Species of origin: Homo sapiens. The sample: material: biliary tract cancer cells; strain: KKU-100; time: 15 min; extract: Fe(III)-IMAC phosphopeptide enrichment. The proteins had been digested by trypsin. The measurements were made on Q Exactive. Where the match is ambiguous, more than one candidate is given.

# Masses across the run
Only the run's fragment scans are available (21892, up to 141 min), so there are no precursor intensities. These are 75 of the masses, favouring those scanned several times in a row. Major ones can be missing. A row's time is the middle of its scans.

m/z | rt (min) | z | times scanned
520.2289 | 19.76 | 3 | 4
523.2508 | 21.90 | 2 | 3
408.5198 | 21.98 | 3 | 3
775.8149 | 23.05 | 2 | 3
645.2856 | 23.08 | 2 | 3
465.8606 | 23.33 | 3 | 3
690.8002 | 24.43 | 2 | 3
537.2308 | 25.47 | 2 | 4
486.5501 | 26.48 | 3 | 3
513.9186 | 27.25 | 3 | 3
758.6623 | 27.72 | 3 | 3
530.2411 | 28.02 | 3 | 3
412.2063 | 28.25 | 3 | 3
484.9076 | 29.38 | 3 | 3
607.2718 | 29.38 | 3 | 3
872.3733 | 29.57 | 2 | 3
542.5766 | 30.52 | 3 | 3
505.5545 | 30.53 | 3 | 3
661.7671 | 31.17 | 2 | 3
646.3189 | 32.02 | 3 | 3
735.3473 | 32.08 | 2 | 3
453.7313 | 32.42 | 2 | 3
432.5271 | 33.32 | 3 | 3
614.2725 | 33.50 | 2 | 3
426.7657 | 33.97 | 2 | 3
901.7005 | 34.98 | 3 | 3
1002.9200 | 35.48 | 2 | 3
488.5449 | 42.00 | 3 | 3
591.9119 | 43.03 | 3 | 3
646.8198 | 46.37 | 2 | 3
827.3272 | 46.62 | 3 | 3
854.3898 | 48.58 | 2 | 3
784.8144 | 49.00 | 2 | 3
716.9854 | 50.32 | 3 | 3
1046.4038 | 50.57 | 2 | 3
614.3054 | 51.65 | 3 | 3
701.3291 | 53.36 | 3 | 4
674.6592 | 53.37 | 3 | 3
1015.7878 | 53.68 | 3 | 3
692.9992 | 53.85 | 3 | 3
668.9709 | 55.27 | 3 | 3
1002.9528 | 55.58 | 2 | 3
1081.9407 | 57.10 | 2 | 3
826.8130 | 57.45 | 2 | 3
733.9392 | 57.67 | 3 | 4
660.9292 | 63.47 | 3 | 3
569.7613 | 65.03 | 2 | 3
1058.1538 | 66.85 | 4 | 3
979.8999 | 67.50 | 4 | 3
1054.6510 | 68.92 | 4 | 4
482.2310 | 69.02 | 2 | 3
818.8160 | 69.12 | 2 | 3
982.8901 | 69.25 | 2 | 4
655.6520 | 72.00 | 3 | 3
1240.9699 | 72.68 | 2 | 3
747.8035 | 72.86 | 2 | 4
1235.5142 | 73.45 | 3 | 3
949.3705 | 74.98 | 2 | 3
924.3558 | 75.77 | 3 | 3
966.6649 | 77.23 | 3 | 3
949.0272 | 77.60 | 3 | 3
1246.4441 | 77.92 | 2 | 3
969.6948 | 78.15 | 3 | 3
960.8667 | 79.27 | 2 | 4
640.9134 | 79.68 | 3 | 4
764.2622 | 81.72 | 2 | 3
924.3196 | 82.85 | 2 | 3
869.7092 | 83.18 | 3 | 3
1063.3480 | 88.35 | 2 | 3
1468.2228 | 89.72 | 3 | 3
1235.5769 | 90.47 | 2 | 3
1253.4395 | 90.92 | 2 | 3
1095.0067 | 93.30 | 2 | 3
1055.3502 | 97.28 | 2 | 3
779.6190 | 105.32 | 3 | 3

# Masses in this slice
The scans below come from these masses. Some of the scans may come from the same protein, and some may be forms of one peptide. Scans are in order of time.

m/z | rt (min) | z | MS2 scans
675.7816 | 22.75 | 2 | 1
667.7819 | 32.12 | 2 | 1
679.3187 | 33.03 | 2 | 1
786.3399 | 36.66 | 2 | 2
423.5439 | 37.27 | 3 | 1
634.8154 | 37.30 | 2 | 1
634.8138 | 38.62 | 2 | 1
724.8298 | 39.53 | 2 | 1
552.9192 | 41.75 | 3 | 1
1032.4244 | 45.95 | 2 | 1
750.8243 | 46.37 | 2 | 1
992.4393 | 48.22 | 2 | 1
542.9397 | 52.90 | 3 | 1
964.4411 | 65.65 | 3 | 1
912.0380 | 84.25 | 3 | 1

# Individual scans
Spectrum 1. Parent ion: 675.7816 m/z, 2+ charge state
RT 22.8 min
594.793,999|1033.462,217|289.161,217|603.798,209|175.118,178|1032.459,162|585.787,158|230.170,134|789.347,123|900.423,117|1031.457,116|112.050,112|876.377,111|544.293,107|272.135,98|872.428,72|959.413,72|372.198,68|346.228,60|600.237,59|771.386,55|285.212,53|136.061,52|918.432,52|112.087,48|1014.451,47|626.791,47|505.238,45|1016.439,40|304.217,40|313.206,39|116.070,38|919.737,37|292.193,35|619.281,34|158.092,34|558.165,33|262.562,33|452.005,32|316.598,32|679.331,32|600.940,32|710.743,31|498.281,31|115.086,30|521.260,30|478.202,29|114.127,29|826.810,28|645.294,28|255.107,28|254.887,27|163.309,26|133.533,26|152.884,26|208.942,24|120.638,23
Match: [TMT6plex]-M[Oxidation]SGSAS[Phospho]SENR (prob. 0.90) / [TMT6plex]-M[Oxidation]SGSASS[Phospho]ENR (prob. 0.05)
Marked peaks for the leading candidate: 112.087: imm R-NH3, 158.092: y1-NH3, 175.118: y1, 230.170: tag ion, 272.135: y2-NH3, 289.161: y2, 505.238: y4, 521.260: b3, 544.293: b4-CH4SO, 626.791: precursor-H3PO4^2, 645.294: y6-H3PO4, 679.331: b5, 789.347: y8-H3PO4, 876.377: y9-H3PO4

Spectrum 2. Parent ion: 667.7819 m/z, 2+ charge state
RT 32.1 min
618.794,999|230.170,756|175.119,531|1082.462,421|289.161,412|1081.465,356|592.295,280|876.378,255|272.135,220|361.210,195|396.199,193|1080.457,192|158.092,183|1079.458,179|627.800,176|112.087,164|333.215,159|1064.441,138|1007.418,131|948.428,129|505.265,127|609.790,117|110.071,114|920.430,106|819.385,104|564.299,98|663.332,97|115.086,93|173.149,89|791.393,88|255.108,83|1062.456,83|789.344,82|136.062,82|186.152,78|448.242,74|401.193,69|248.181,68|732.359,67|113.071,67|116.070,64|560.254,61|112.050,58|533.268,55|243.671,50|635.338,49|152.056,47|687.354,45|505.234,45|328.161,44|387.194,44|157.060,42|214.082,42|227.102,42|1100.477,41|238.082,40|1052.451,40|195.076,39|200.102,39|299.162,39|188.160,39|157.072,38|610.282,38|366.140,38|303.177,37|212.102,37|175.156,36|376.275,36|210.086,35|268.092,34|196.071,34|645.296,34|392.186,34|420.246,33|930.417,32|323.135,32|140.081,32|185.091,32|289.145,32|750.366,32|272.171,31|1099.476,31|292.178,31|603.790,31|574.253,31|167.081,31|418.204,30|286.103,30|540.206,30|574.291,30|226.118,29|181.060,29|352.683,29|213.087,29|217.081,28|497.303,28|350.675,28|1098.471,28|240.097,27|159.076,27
Compared with scan 1, the neutral mass is about 16.00 Da lighter. Recurring here: that scan's y1, y2 and y4. Moved by the same mass: scan 1's b3 to 505.265, b5 to 663.332.
Match: [TMT6plex]-MSGSAS[Phospho]SENR (prob. 0.85) / [TMT6plex]-MSGSASS[Phospho]ENR (prob. 0.15)
Marked peaks for the leading candidate: 112.087: imm R-NH3, 158.092: y1-NH3, 159.076: SA internal, 175.119: y1, 217.081: SE internal, 230.170: tag ion, 272.135: y2-NH3, 289.161: y2, 333.215: a1, 361.210: b1, 418.204: y3, 420.246: a2, 448.242: b2, 505.234: y4, 505.265: b3, 564.299: a4, 574.253: y5-H3PO4, 592.295: b4, 618.794: precursor-H3PO4^2, 635.338: a5, 645.296: y6-H3PO4, 663.332: b5, 732.359: b6-H3PO4, 789.344: y8-H3PO4, 819.385: b7-H3PO4, 876.378: y9-H3PO4, 948.428: b8-H3PO4

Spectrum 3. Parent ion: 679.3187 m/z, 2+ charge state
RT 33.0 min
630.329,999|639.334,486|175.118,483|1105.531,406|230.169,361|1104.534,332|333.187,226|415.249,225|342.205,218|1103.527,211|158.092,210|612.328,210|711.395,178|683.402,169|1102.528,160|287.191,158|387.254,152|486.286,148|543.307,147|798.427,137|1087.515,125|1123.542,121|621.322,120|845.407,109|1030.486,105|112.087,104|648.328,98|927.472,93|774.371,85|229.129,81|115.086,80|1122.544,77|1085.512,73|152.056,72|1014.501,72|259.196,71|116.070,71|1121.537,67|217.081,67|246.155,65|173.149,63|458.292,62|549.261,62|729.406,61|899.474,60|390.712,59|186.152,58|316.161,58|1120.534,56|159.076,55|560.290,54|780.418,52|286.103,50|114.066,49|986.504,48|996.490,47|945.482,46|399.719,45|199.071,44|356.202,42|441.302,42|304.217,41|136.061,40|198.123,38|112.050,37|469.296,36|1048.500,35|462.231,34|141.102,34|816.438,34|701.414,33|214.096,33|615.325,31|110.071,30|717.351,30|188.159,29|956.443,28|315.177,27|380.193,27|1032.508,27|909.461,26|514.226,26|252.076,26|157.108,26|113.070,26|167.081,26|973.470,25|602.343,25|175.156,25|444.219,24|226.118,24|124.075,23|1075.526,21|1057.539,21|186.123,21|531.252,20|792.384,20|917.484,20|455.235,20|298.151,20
Match: [TMT6plex]-GQAGS[Phospho]VSESAR (prob. 0.95)
Marked peaks: 112.087: imm R-NH3, 157.108: y1-H2O, 158.092: y1-NH3, 159.076: SA internal, 175.118: y1, 199.071: SE-H2O internal, 217.081: SE internal, 229.129: y2-NH3, 230.169: tag ion, 246.155: y2, 259.196: a1, 287.191: b1, 315.177: y3-H2O, 316.161: y3-NH3, 333.187: y3, 387.254: a2, 415.249: b2, 444.219: y4-H2O, 458.292: a3, 462.231: y4, 486.286: b3, 531.252: y5-H2O, 543.307: b4, 549.261: y5, 612.328: b5-H3PO4, 630.329: precursor-H3PO4^2, 648.328: y6, 711.395: b6-H3PO4, 717.351: y7-H3PO4, 774.371: y8-H3PO4, 798.427: b7-H3PO4, 845.407: y9-H3PO4, 927.472: b8-H3PO4, 973.470: y10-H3PO4, 1014.501: b9-H3PO4

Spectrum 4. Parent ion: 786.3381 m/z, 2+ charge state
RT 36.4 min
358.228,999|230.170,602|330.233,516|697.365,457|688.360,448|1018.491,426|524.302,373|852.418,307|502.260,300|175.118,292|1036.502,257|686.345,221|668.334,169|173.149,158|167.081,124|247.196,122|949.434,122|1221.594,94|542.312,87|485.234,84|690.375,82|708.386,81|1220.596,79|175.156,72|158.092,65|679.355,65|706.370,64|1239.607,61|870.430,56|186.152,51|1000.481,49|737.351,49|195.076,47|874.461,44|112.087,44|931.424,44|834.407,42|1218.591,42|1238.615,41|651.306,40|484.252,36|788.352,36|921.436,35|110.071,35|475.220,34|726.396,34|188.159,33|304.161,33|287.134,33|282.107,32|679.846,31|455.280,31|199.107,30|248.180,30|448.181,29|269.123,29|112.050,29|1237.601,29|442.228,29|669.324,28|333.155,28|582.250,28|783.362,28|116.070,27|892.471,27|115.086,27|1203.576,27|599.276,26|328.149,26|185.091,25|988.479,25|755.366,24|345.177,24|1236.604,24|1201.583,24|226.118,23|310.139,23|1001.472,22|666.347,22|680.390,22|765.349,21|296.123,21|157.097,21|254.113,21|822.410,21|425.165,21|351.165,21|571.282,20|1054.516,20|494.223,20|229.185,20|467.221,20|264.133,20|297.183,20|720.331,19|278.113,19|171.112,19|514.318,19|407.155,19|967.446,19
Match: [TMT6plex]-QPS[Phospho]PS[Phospho]PSPTER (prob. 0.65) / [TMT6plex]-QPS[Phospho]PSPS[Phospho]PTER (prob. 0.30)
Marked peaks for the leading candidate: 112.087: imm R-NH3, 157.097: PS-CO internal, 158.092: y1-NH3, 167.081: PS-H2O internal, 171.112: PT-CO internal, 175.118: y1, 185.091: PS internal, 199.107: PT internal, 230.170: tag ion, 287.134: y2-NH3, 304.161: y2, 310.139: PTE-H2O internal, 328.149: PTE internal, 330.233: a1, 358.228: b1, 455.280: b2, 484.252: y4-H2O, 485.234: y4-NH3, 502.260: y4, 524.302: b3-H3PO4, 571.282: y5-H2O, 668.334: y6-H2O, 669.324: y6-NH3, 686.345: y6, 737.351: precursor-H3PO4^2, 755.366: y7-H3PO4, 788.352: b5-H3PO4, 852.418: y8-H3PO4

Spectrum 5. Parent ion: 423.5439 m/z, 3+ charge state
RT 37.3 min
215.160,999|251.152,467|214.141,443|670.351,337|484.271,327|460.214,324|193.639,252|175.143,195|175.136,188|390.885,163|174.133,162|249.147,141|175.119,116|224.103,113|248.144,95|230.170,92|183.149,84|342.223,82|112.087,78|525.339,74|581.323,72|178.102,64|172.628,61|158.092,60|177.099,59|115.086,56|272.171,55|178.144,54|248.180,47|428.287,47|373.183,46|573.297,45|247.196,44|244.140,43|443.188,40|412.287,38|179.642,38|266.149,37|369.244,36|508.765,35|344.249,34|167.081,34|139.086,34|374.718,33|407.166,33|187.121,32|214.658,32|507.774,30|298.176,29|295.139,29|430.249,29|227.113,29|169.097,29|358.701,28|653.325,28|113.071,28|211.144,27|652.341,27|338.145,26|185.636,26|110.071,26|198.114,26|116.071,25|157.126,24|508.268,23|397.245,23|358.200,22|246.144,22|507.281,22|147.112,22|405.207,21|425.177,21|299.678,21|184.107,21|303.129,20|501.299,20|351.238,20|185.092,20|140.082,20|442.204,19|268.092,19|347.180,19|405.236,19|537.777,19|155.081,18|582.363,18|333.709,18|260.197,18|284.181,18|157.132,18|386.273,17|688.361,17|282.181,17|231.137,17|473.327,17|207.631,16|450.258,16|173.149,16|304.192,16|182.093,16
Match: [TMT6plex]-RDPISES[Phospho]R (prob. 0.95)
Marked peaks: 112.087: imm R-NH3, 158.092: y1-NH3, 175.119: y1, 193.639: b1^2, 230.170: tag ion, 244.140: y2-H3PO4, 251.152: b2^2, 298.176: PIS internal, 299.678: b3^2, 373.183: y3-H3PO4, 386.273: b1, 390.885: precursor-H3PO4^3, 460.214: y4-H3PO4, 484.271: b2-NH3, 501.299: b2, 573.297: y5-H3PO4, 581.323: b3-NH3, 670.351: y6-H3PO4

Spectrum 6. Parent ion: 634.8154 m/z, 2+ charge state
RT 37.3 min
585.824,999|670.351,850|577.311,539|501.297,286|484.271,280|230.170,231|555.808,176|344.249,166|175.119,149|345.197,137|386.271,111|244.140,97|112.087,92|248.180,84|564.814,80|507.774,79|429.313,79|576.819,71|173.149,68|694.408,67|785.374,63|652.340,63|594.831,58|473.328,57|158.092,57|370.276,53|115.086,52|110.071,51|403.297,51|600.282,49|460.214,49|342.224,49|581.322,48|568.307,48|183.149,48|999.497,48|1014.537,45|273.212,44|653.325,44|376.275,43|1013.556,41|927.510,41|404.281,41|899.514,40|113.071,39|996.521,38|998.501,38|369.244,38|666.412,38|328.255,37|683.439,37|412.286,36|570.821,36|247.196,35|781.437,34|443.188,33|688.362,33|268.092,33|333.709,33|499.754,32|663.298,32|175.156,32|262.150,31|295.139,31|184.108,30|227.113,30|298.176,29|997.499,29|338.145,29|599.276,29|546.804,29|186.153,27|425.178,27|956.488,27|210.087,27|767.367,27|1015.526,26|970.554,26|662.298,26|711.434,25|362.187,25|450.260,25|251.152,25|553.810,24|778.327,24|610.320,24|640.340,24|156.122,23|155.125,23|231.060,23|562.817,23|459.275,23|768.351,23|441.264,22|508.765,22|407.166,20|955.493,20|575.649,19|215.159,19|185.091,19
Same neutral mass as scan 5, at another charge and at about the same time. Shared peaks include that scan's b1, b2 and y1.
Match: [TMT6plex]-RDPISES[Phospho]R (prob. 0.95)
Marked peaks: 112.087: imm R-NH3, 158.092: y1-NH3, 175.119: y1, 230.170: tag ion, 244.140: y2-H3PO4, 298.176: PIS internal, 386.271: b1, 460.214: y4-H3PO4, 484.271: b2-NH3, 501.297: b2, 581.322: b3-NH3, 585.824: precursor-H3PO4^2, 670.351: y6-H3PO4, 683.439: a4, 694.408: b4-NH3, 711.434: b4, 781.437: b5-NH3, 785.374: y7-H3PO4, 899.514: a6, 927.510: b6, 996.521: b7-H3PO4

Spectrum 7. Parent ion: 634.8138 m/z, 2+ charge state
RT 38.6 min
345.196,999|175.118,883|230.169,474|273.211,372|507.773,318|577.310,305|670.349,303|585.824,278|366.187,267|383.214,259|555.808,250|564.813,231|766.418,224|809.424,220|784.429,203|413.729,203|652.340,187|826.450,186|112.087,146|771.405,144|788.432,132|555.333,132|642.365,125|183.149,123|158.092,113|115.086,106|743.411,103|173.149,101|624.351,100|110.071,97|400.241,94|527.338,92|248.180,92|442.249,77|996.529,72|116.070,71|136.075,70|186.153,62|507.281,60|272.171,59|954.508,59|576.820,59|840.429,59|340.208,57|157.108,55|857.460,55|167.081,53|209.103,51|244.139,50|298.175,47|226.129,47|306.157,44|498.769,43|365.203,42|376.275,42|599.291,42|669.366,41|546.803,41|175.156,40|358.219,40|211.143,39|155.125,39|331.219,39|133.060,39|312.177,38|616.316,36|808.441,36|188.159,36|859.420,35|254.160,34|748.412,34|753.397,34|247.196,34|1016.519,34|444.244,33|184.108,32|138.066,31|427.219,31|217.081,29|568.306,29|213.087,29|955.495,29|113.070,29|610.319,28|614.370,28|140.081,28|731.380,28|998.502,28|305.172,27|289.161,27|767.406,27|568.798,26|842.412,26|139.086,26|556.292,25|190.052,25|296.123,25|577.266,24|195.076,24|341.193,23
Match: [TMT6plex]-DPISES[Phospho]RR (prob. 0.99)
Marked peaks: 112.087: imm R-NH3, 157.108: y1-H2O, 158.092: y1-NH3, 175.118: y1, 230.169: tag ion, 298.175: PIS internal, 331.219: y2, 345.196: b1, 365.203: y6-H3PO4^2, 400.241: y3-H3PO4, 413.729: y7-H3PO4^2, 427.219: PISE internal, 442.249: b2, 498.769: b7-H3PO4^2, 527.338: a3, 555.333: b3, 585.824: precursor-H3PO4^2, 614.370: a4, 616.316: y5-H3PO4, 624.351: b4-H2O, 642.365: b4, 743.411: a5, 753.397: b5-H2O, 771.405: b5, 826.450: y7-H3PO4, 840.429: b6-H3PO4, 996.529: b7-H3PO4

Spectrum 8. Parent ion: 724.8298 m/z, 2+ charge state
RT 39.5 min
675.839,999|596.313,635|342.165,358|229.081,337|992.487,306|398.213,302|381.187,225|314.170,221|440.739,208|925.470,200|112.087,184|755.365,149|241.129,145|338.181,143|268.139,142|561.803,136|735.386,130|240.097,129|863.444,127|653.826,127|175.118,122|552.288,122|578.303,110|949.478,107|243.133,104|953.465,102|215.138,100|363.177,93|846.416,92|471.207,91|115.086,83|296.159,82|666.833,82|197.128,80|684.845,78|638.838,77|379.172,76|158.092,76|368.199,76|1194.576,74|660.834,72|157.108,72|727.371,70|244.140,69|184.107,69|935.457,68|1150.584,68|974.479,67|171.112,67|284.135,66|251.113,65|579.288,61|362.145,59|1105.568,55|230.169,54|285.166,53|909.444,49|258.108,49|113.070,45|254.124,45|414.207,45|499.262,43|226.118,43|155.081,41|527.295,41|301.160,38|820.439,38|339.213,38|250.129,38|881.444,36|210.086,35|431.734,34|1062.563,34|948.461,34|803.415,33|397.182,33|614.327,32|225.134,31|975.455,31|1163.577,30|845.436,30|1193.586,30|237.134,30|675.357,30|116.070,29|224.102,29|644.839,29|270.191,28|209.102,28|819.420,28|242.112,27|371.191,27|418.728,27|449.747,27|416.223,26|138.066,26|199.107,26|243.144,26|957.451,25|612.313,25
Match: [Acetyl]-GEIEQRPTPGS[Phospho]R (prob. 0.98)
Marked peaks: 112.087: imm R-NH3, 155.081: PG internal, 157.108: y1-H2O, 158.092: y1-NH3, 171.112: PT-CO internal, 175.118: y1, 199.107: PT internal, 215.138: EI-CO internal, 229.081: b2, 240.097: EQ-H2O internal, 243.133: EI internal, 244.140: y2-H3PO4, 258.108: EQ internal, 285.166: QR internal, 296.159: PTP internal, 301.160: y3-H3PO4, 314.170: a3, 342.165: b3, 371.191: IEQ internal, 398.213: y4-H3PO4, 414.207: EQR internal, 440.739: y8-H3PO4^2, 471.207: b4, 499.262: y5-H3PO4, 527.295: IEQR internal, 561.803: y10-H3PO4^2, 596.313: y6-H3PO4, 675.839: precursor-H3PO4^2, 727.371: a6, 755.365: b6, 925.470: a8, 935.457: b8-H2O, 953.465: b8

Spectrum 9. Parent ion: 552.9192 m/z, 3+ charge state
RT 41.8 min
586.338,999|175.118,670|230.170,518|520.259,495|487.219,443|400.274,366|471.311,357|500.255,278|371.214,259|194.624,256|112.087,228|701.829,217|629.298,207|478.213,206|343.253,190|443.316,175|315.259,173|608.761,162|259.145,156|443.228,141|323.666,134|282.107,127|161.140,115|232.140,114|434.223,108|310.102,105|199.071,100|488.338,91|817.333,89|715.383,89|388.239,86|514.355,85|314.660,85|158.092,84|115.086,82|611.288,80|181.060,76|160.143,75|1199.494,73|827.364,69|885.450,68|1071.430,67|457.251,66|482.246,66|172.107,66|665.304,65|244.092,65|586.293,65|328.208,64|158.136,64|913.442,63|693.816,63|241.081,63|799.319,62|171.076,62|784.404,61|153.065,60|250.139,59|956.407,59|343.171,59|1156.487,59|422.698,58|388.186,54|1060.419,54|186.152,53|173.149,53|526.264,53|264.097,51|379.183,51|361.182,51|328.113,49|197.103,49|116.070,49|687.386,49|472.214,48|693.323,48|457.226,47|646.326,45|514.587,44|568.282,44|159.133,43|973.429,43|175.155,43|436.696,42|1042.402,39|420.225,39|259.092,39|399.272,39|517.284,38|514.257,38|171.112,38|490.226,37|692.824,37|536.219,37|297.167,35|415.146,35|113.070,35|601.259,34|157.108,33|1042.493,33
Match: [TMT6plex]-LGADES[Phospho]EEEGRR (prob. 0.99)
Marked peaks: 112.087: imm R-NH3, 157.108: y1-H2O, 158.092: y1-NH3, 175.118: y1, 194.624: y3^2, 230.170: tag ion, 241.081: EE-H2O internal, 244.092: GAD internal, 250.139: y4-H2O^2, 259.092: EE internal, 259.145: y4^2, 314.660: y5-H2O^2, 315.259: a1, 323.666: y5^2, 343.171: EGR internal, 343.253: b1, 371.214: y3-NH3, 379.183: y6-H2O^2, 388.186: y6^2, 388.239: y3, 400.274: b2, 422.698: y7-H3PO4^2, 443.316: a3, 471.311: b3, 472.214: EEGR internal, 487.219: y8-H3PO4^2, 500.255: y4-NH3, 517.284: y4, 520.259: precursor-H3PO4^3, 586.338: b4, 608.761: y11-H3PO4^2, 629.298: y5-NH3, 646.326: y5, 687.386: a5, 692.824: b11-H3PO4^2, 693.323: b11-H3PO4^2 iso1, 715.383: b5, 784.404: b6-H3PO4, 913.442: b7-H3PO4, 973.429: y8-H3PO4, 1042.493: b8-H3PO4

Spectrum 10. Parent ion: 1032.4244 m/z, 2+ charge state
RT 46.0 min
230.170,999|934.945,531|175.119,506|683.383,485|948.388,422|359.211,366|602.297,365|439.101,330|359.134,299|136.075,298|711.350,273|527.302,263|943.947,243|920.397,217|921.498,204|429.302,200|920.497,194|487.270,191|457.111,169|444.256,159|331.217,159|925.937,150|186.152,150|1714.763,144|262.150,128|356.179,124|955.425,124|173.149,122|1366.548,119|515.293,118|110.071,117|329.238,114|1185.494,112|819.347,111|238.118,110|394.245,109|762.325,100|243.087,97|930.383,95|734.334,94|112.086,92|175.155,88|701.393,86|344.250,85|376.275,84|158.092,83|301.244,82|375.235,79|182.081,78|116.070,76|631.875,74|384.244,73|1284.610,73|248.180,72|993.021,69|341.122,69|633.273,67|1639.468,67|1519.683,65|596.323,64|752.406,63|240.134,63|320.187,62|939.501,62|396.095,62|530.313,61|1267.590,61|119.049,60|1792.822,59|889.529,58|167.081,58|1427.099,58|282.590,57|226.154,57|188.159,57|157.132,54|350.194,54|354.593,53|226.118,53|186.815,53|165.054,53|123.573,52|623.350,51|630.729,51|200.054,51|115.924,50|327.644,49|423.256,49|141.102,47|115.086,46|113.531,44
Match: [TMT6plex]-EQDC[Carbamidomethyl]GEPAS[Phospho]PAAS[Phospho]ISR (prob. 0.98)
Marked peaks: 112.086: imm R-NH3, 158.092: y1-NH3, 175.119: y1, 230.170: tag ion, 240.134: PAA internal, 262.150: y2, 331.217: a1, 359.211: b1, 375.235: y3, 444.256: y4-H3PO4, 487.270: b2, 515.293: y5-H3PO4, 602.297: b3, 683.383: y7-H3PO4, 734.334: a4, 762.325: b4, 819.347: b5, 920.397: a6, 930.383: b6-H2O, 948.388: b6, 1185.494: b9-H3PO4

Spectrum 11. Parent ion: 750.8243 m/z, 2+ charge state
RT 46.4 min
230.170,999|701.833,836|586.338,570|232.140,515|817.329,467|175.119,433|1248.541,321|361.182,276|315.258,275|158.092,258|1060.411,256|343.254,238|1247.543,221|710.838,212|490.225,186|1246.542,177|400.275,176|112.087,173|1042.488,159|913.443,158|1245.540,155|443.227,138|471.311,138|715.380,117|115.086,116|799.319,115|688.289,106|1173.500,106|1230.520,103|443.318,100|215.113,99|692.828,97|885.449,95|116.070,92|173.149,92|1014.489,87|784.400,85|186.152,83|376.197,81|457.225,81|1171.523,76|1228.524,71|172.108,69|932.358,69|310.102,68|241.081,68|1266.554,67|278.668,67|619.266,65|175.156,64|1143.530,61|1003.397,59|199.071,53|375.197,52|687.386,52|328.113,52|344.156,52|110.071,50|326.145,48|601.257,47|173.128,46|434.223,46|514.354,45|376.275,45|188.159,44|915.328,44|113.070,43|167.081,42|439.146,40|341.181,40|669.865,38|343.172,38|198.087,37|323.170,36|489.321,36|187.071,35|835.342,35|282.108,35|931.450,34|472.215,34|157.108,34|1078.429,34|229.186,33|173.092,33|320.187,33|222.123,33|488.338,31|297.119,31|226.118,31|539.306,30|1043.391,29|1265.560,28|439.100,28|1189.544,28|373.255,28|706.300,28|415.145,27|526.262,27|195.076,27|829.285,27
Against scan 9, the neutral mass is about 156.10 Da lighter. The peaks in common include that scan's b1, b2, b3, b4, b5 and y1. Shifted by that mass: scan 9's y3 to 232.140 (y2 here), y4 to 361.182 (y3 here), y5 to 490.225 (y4 here).
Match: [TMT6plex]-LGADES[Phospho]EEEGR (prob. 0.99)
Marked peaks: 112.087: imm R-NH3, 157.108: y1-H2O, 158.092: y1-NH3, 175.119: y1, 187.071: AD internal, 215.113: y2-NH3, 230.170: tag ion, 232.140: y2, 315.258: a1, 343.172: y3-H2O, 343.254: b1, 344.156: y3-NH3, 361.182: y3, 400.275: b2, 443.318: a3, 471.311: b3, 472.215: y4-H2O, 490.225: y4, 586.338: b4, 601.257: y5-H2O, 619.266: y5, 687.386: a5, 688.289: y6-H3PO4, 701.833: precursor-H3PO4^2, 715.380: b5, 784.400: b6-H3PO4, 817.329: y7-H3PO4, 913.443: b7-H3PO4, 932.358: y8-H3PO4, 1003.397: y9-H3PO4, 1042.488: b8-H3PO4, 1060.411: y10-H3PO4, 1171.523: b9-H3PO4

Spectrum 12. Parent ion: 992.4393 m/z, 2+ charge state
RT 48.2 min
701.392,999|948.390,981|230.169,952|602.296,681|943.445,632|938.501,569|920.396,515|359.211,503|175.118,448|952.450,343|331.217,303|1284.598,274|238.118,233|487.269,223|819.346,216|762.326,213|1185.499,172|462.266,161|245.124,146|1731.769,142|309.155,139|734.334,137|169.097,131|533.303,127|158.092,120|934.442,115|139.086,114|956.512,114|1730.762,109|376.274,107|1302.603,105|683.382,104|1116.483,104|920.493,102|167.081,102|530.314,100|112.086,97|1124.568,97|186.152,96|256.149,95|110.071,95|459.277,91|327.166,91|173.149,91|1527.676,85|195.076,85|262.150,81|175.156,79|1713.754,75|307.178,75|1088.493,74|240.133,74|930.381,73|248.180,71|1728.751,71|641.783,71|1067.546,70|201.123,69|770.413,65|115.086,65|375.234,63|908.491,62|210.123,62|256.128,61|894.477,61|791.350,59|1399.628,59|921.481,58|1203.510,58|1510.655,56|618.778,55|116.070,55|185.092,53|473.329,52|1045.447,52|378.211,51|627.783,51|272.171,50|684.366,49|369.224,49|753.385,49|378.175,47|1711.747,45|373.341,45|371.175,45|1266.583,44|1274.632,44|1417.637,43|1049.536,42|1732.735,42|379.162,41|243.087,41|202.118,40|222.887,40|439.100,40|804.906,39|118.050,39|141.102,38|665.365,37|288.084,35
Compared with scan 10, this peptide measures about 79.97 Da lighter. The peaks in common include that scan's b2, b3, b4, b5, b6, y1, y2 and y3.
Match: [TMT6plex]-EQDC[Carbamidomethyl]GEPAS[Phospho]PAASISR (prob. 0.99)
Marked peaks: 112.086: imm R-NH3, 141.102: PA-CO internal, 158.092: y1-NH3, 169.097: PA internal, 175.118: y1, 201.123: SI internal, 230.169: tag ion, 240.133: PAA internal, 245.124: y2-NH3, 262.150: y2, 327.166: PAAS internal, 331.217: a1, 359.211: b1, 375.234: y3, 459.277: a2, 462.266: y4, 487.269: b2, 533.303: y5, 602.296: b3, 683.382: y7-H2O, 684.366: y7-NH3, 701.392: y7, 734.334: a4, 762.326: b4, 770.413: y8-H3PO4, 791.350: a5, 819.346: b5, 920.396: a6, 930.381: b6-H2O, 938.501: y10-H3PO4, 943.445: precursor-H3PO4^2, 948.390: b6, 1045.447: b7, 1067.546: y11-H3PO4, 1116.483: b8, 1124.568: y12-H3PO4, 1185.499: b9-H3PO4, 1284.598: y13-H3PO4, 1399.628: y14-H3PO4, 1527.676: y15-H3PO4

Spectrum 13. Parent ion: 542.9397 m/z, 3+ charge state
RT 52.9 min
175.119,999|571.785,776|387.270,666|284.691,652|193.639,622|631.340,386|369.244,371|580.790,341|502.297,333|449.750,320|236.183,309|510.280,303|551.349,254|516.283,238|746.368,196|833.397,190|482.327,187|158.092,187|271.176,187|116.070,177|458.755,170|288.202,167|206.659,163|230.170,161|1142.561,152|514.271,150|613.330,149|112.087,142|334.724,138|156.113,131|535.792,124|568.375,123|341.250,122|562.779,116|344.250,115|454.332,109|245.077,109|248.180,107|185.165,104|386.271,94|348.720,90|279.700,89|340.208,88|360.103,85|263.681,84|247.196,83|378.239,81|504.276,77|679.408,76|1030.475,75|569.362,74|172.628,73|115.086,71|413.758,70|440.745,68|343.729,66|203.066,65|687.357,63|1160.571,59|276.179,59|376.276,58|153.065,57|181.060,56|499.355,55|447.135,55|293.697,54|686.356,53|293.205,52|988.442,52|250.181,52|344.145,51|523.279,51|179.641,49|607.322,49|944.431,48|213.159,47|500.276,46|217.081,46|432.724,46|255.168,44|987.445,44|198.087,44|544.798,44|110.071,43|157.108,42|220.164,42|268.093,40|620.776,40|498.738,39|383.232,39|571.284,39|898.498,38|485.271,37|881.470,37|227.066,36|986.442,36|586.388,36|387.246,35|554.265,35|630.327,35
Match: [TMT6plex]-RLS[Phospho]QSDEDVIR (prob. 0.99)
Marked peaks: 112.087: imm R-NH3, 157.108: y1-H2O, 158.092: y1-NH3, 175.119: y1, 185.165: VI-CO internal, 193.639: b1^2, 203.066: SD internal, 213.159: VI internal, 217.081: DE-CO internal, 227.066: DE-H2O internal, 230.170: tag ion, 245.077: DE internal, 250.181: b2^2, 271.176: y2-NH3, 284.691: b3-H3PO4^2, 288.202: y2, 344.145: EDV internal, 348.720: b4-H3PO4^2, 360.103: DED internal, 386.271: b1, 387.270: y3, 447.135: SDED internal, 449.750: b6-H3PO4^2, 482.327: b2-NH3, 485.271: y4-NH3, 498.738: b6^2, 499.355: b2, 502.297: y4, 510.280: precursor-H3PO4^3, 514.271: b7-H3PO4^2, 568.375: b3-H3PO4, 571.785: b8-H3PO4^2, 613.330: y5-H2O, 620.776: b8^2, 631.340: y5, 746.368: y6, 833.397: y7, 898.498: b6-H3PO4, 944.431: y8-NH3, 1030.475: y9-H3PO4, 1142.561: b8-H3PO4

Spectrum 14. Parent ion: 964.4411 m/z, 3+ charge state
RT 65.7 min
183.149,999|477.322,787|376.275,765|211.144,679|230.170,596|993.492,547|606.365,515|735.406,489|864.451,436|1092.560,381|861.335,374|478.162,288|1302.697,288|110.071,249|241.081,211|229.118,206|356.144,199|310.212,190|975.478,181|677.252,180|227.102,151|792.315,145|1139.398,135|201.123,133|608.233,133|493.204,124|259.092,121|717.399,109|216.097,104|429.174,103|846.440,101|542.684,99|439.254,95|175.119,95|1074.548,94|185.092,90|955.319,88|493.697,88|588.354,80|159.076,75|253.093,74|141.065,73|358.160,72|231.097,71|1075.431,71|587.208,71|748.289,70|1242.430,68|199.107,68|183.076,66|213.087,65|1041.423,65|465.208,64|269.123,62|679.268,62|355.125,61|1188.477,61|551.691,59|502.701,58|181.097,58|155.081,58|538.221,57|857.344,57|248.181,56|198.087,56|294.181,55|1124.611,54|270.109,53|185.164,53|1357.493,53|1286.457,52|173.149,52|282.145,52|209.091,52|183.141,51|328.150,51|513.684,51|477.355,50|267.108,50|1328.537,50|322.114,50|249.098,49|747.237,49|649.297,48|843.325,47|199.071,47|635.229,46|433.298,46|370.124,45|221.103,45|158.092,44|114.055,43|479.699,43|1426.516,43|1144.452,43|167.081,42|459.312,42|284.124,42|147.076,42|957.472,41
Match: no confident match

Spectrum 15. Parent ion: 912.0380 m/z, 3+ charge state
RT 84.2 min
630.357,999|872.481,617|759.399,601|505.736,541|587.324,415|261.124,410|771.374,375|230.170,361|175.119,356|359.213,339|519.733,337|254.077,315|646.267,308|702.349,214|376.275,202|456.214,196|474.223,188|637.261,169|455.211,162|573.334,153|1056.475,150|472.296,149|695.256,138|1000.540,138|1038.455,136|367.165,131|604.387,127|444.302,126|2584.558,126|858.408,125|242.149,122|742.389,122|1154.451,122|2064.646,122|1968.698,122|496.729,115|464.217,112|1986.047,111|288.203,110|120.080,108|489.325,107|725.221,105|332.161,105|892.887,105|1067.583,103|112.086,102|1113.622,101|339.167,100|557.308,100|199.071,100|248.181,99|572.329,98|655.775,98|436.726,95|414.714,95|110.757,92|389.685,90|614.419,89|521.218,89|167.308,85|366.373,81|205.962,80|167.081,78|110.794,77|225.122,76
Match: [TMT6plex]-ELDDS[Phospho]SS[Phospho]ESS[Phospho]DLQLEGPSTLR (prob. 0.35) / [TMT6plex]-ELDDS[Phospho]SS[Phospho]ES[Phospho]SDLQLEGPSTLR (prob. 0.25) / [TMT6plex]-ELDDS[Phospho]SSES[Phospho]S[Phospho]DLQLEGPSTLR (prob. 0.10) / [TMT6plex]-ELDDSS[Phospho]S[Phospho]ESS[Phospho]DLQLEGPSTLR (prob. 0.10)
Marked peaks for the leading candidate: 112.086: imm R-NH3, 175.119: y1, 230.170: tag ion, 242.149: LQ internal, 288.203: y2, 359.213: b1, 444.302: a2, 472.296: b2, 573.334: y5, 587.324: b3, 630.357: y6, 702.349: b4, 759.399: y7, 771.374: b5-H3PO4, 858.408: b6-H3PO4, 872.481: y8, 1000.540: y9, 1113.622: y10, 1154.451: b8-H3PO4

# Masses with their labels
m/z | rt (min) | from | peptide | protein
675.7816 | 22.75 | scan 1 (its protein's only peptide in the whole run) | [TMT6plex]-M[Oxidation]SGSAS[Phospho]SENR (site uncertain) | TGOLN2 (rests on one peptide)
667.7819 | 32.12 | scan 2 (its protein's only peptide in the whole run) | [TMT6plex]-MSGSAS[Phospho]SENR (site uncertain) | TGOLN2 (rests on one peptide)
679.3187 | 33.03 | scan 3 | [TMT6plex]-GQAGS[Phospho]VSESAR | FZD6
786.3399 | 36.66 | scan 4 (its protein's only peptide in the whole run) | [TMT6plex]-QPS[Phospho]PS[Phospho]PSPTER (site uncertain) | PML (rests on one peptide)
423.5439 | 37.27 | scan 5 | [TMT6plex]-RDPISES[Phospho]R | FZD6
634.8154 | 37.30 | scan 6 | [TMT6plex]-RDPISES[Phospho]R | FZD6
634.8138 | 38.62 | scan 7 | [TMT6plex]-DPISES[Phospho]RR | FZD6
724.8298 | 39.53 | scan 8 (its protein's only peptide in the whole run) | [Acetyl]-GEIEQRPTPGS[Phospho]R | FARP1 (rests on one peptide)
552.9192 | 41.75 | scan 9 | [TMT6plex]-LGADES[Phospho]EEEGRR | NRDC
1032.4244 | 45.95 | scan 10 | [TMT6plex]-EQDC[Carbamidomethyl]GEPAS[Phospho]PAAS[Phospho]ISR | FZD6
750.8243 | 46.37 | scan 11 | [TMT6plex]-LGADES[Phospho]EEEGR | NRDC
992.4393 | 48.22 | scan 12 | [TMT6plex]-EQDC[Carbamidomethyl]GEPAS[Phospho]PAASISR | FZD6
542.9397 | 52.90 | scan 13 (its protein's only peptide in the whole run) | [TMT6plex]-RLS[Phospho]QSDEDVIR | WDR26 (rests on one peptide)
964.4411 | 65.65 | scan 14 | unlabelled | -
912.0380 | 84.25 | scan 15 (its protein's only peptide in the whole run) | [TMT6plex]-ELDDS[Phospho]SS[Phospho]ESS[Phospho]DLQLEGPSTLR (only a guess) | PML, if the peptide is right (rests on one peptide)

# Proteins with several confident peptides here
- Scans 3, 5, 6, 7, 10 and 12: 4 peptides of Frizzled-6 (FZD6, O60353). These scans cover residues 513-521, 612-627 and 637-647 of its 706 residues.
- Scans 9 and 11: 2 peptides of Nardilysin (NRDC, O43847). These scans cover residues 81-92 of its 1151 residues.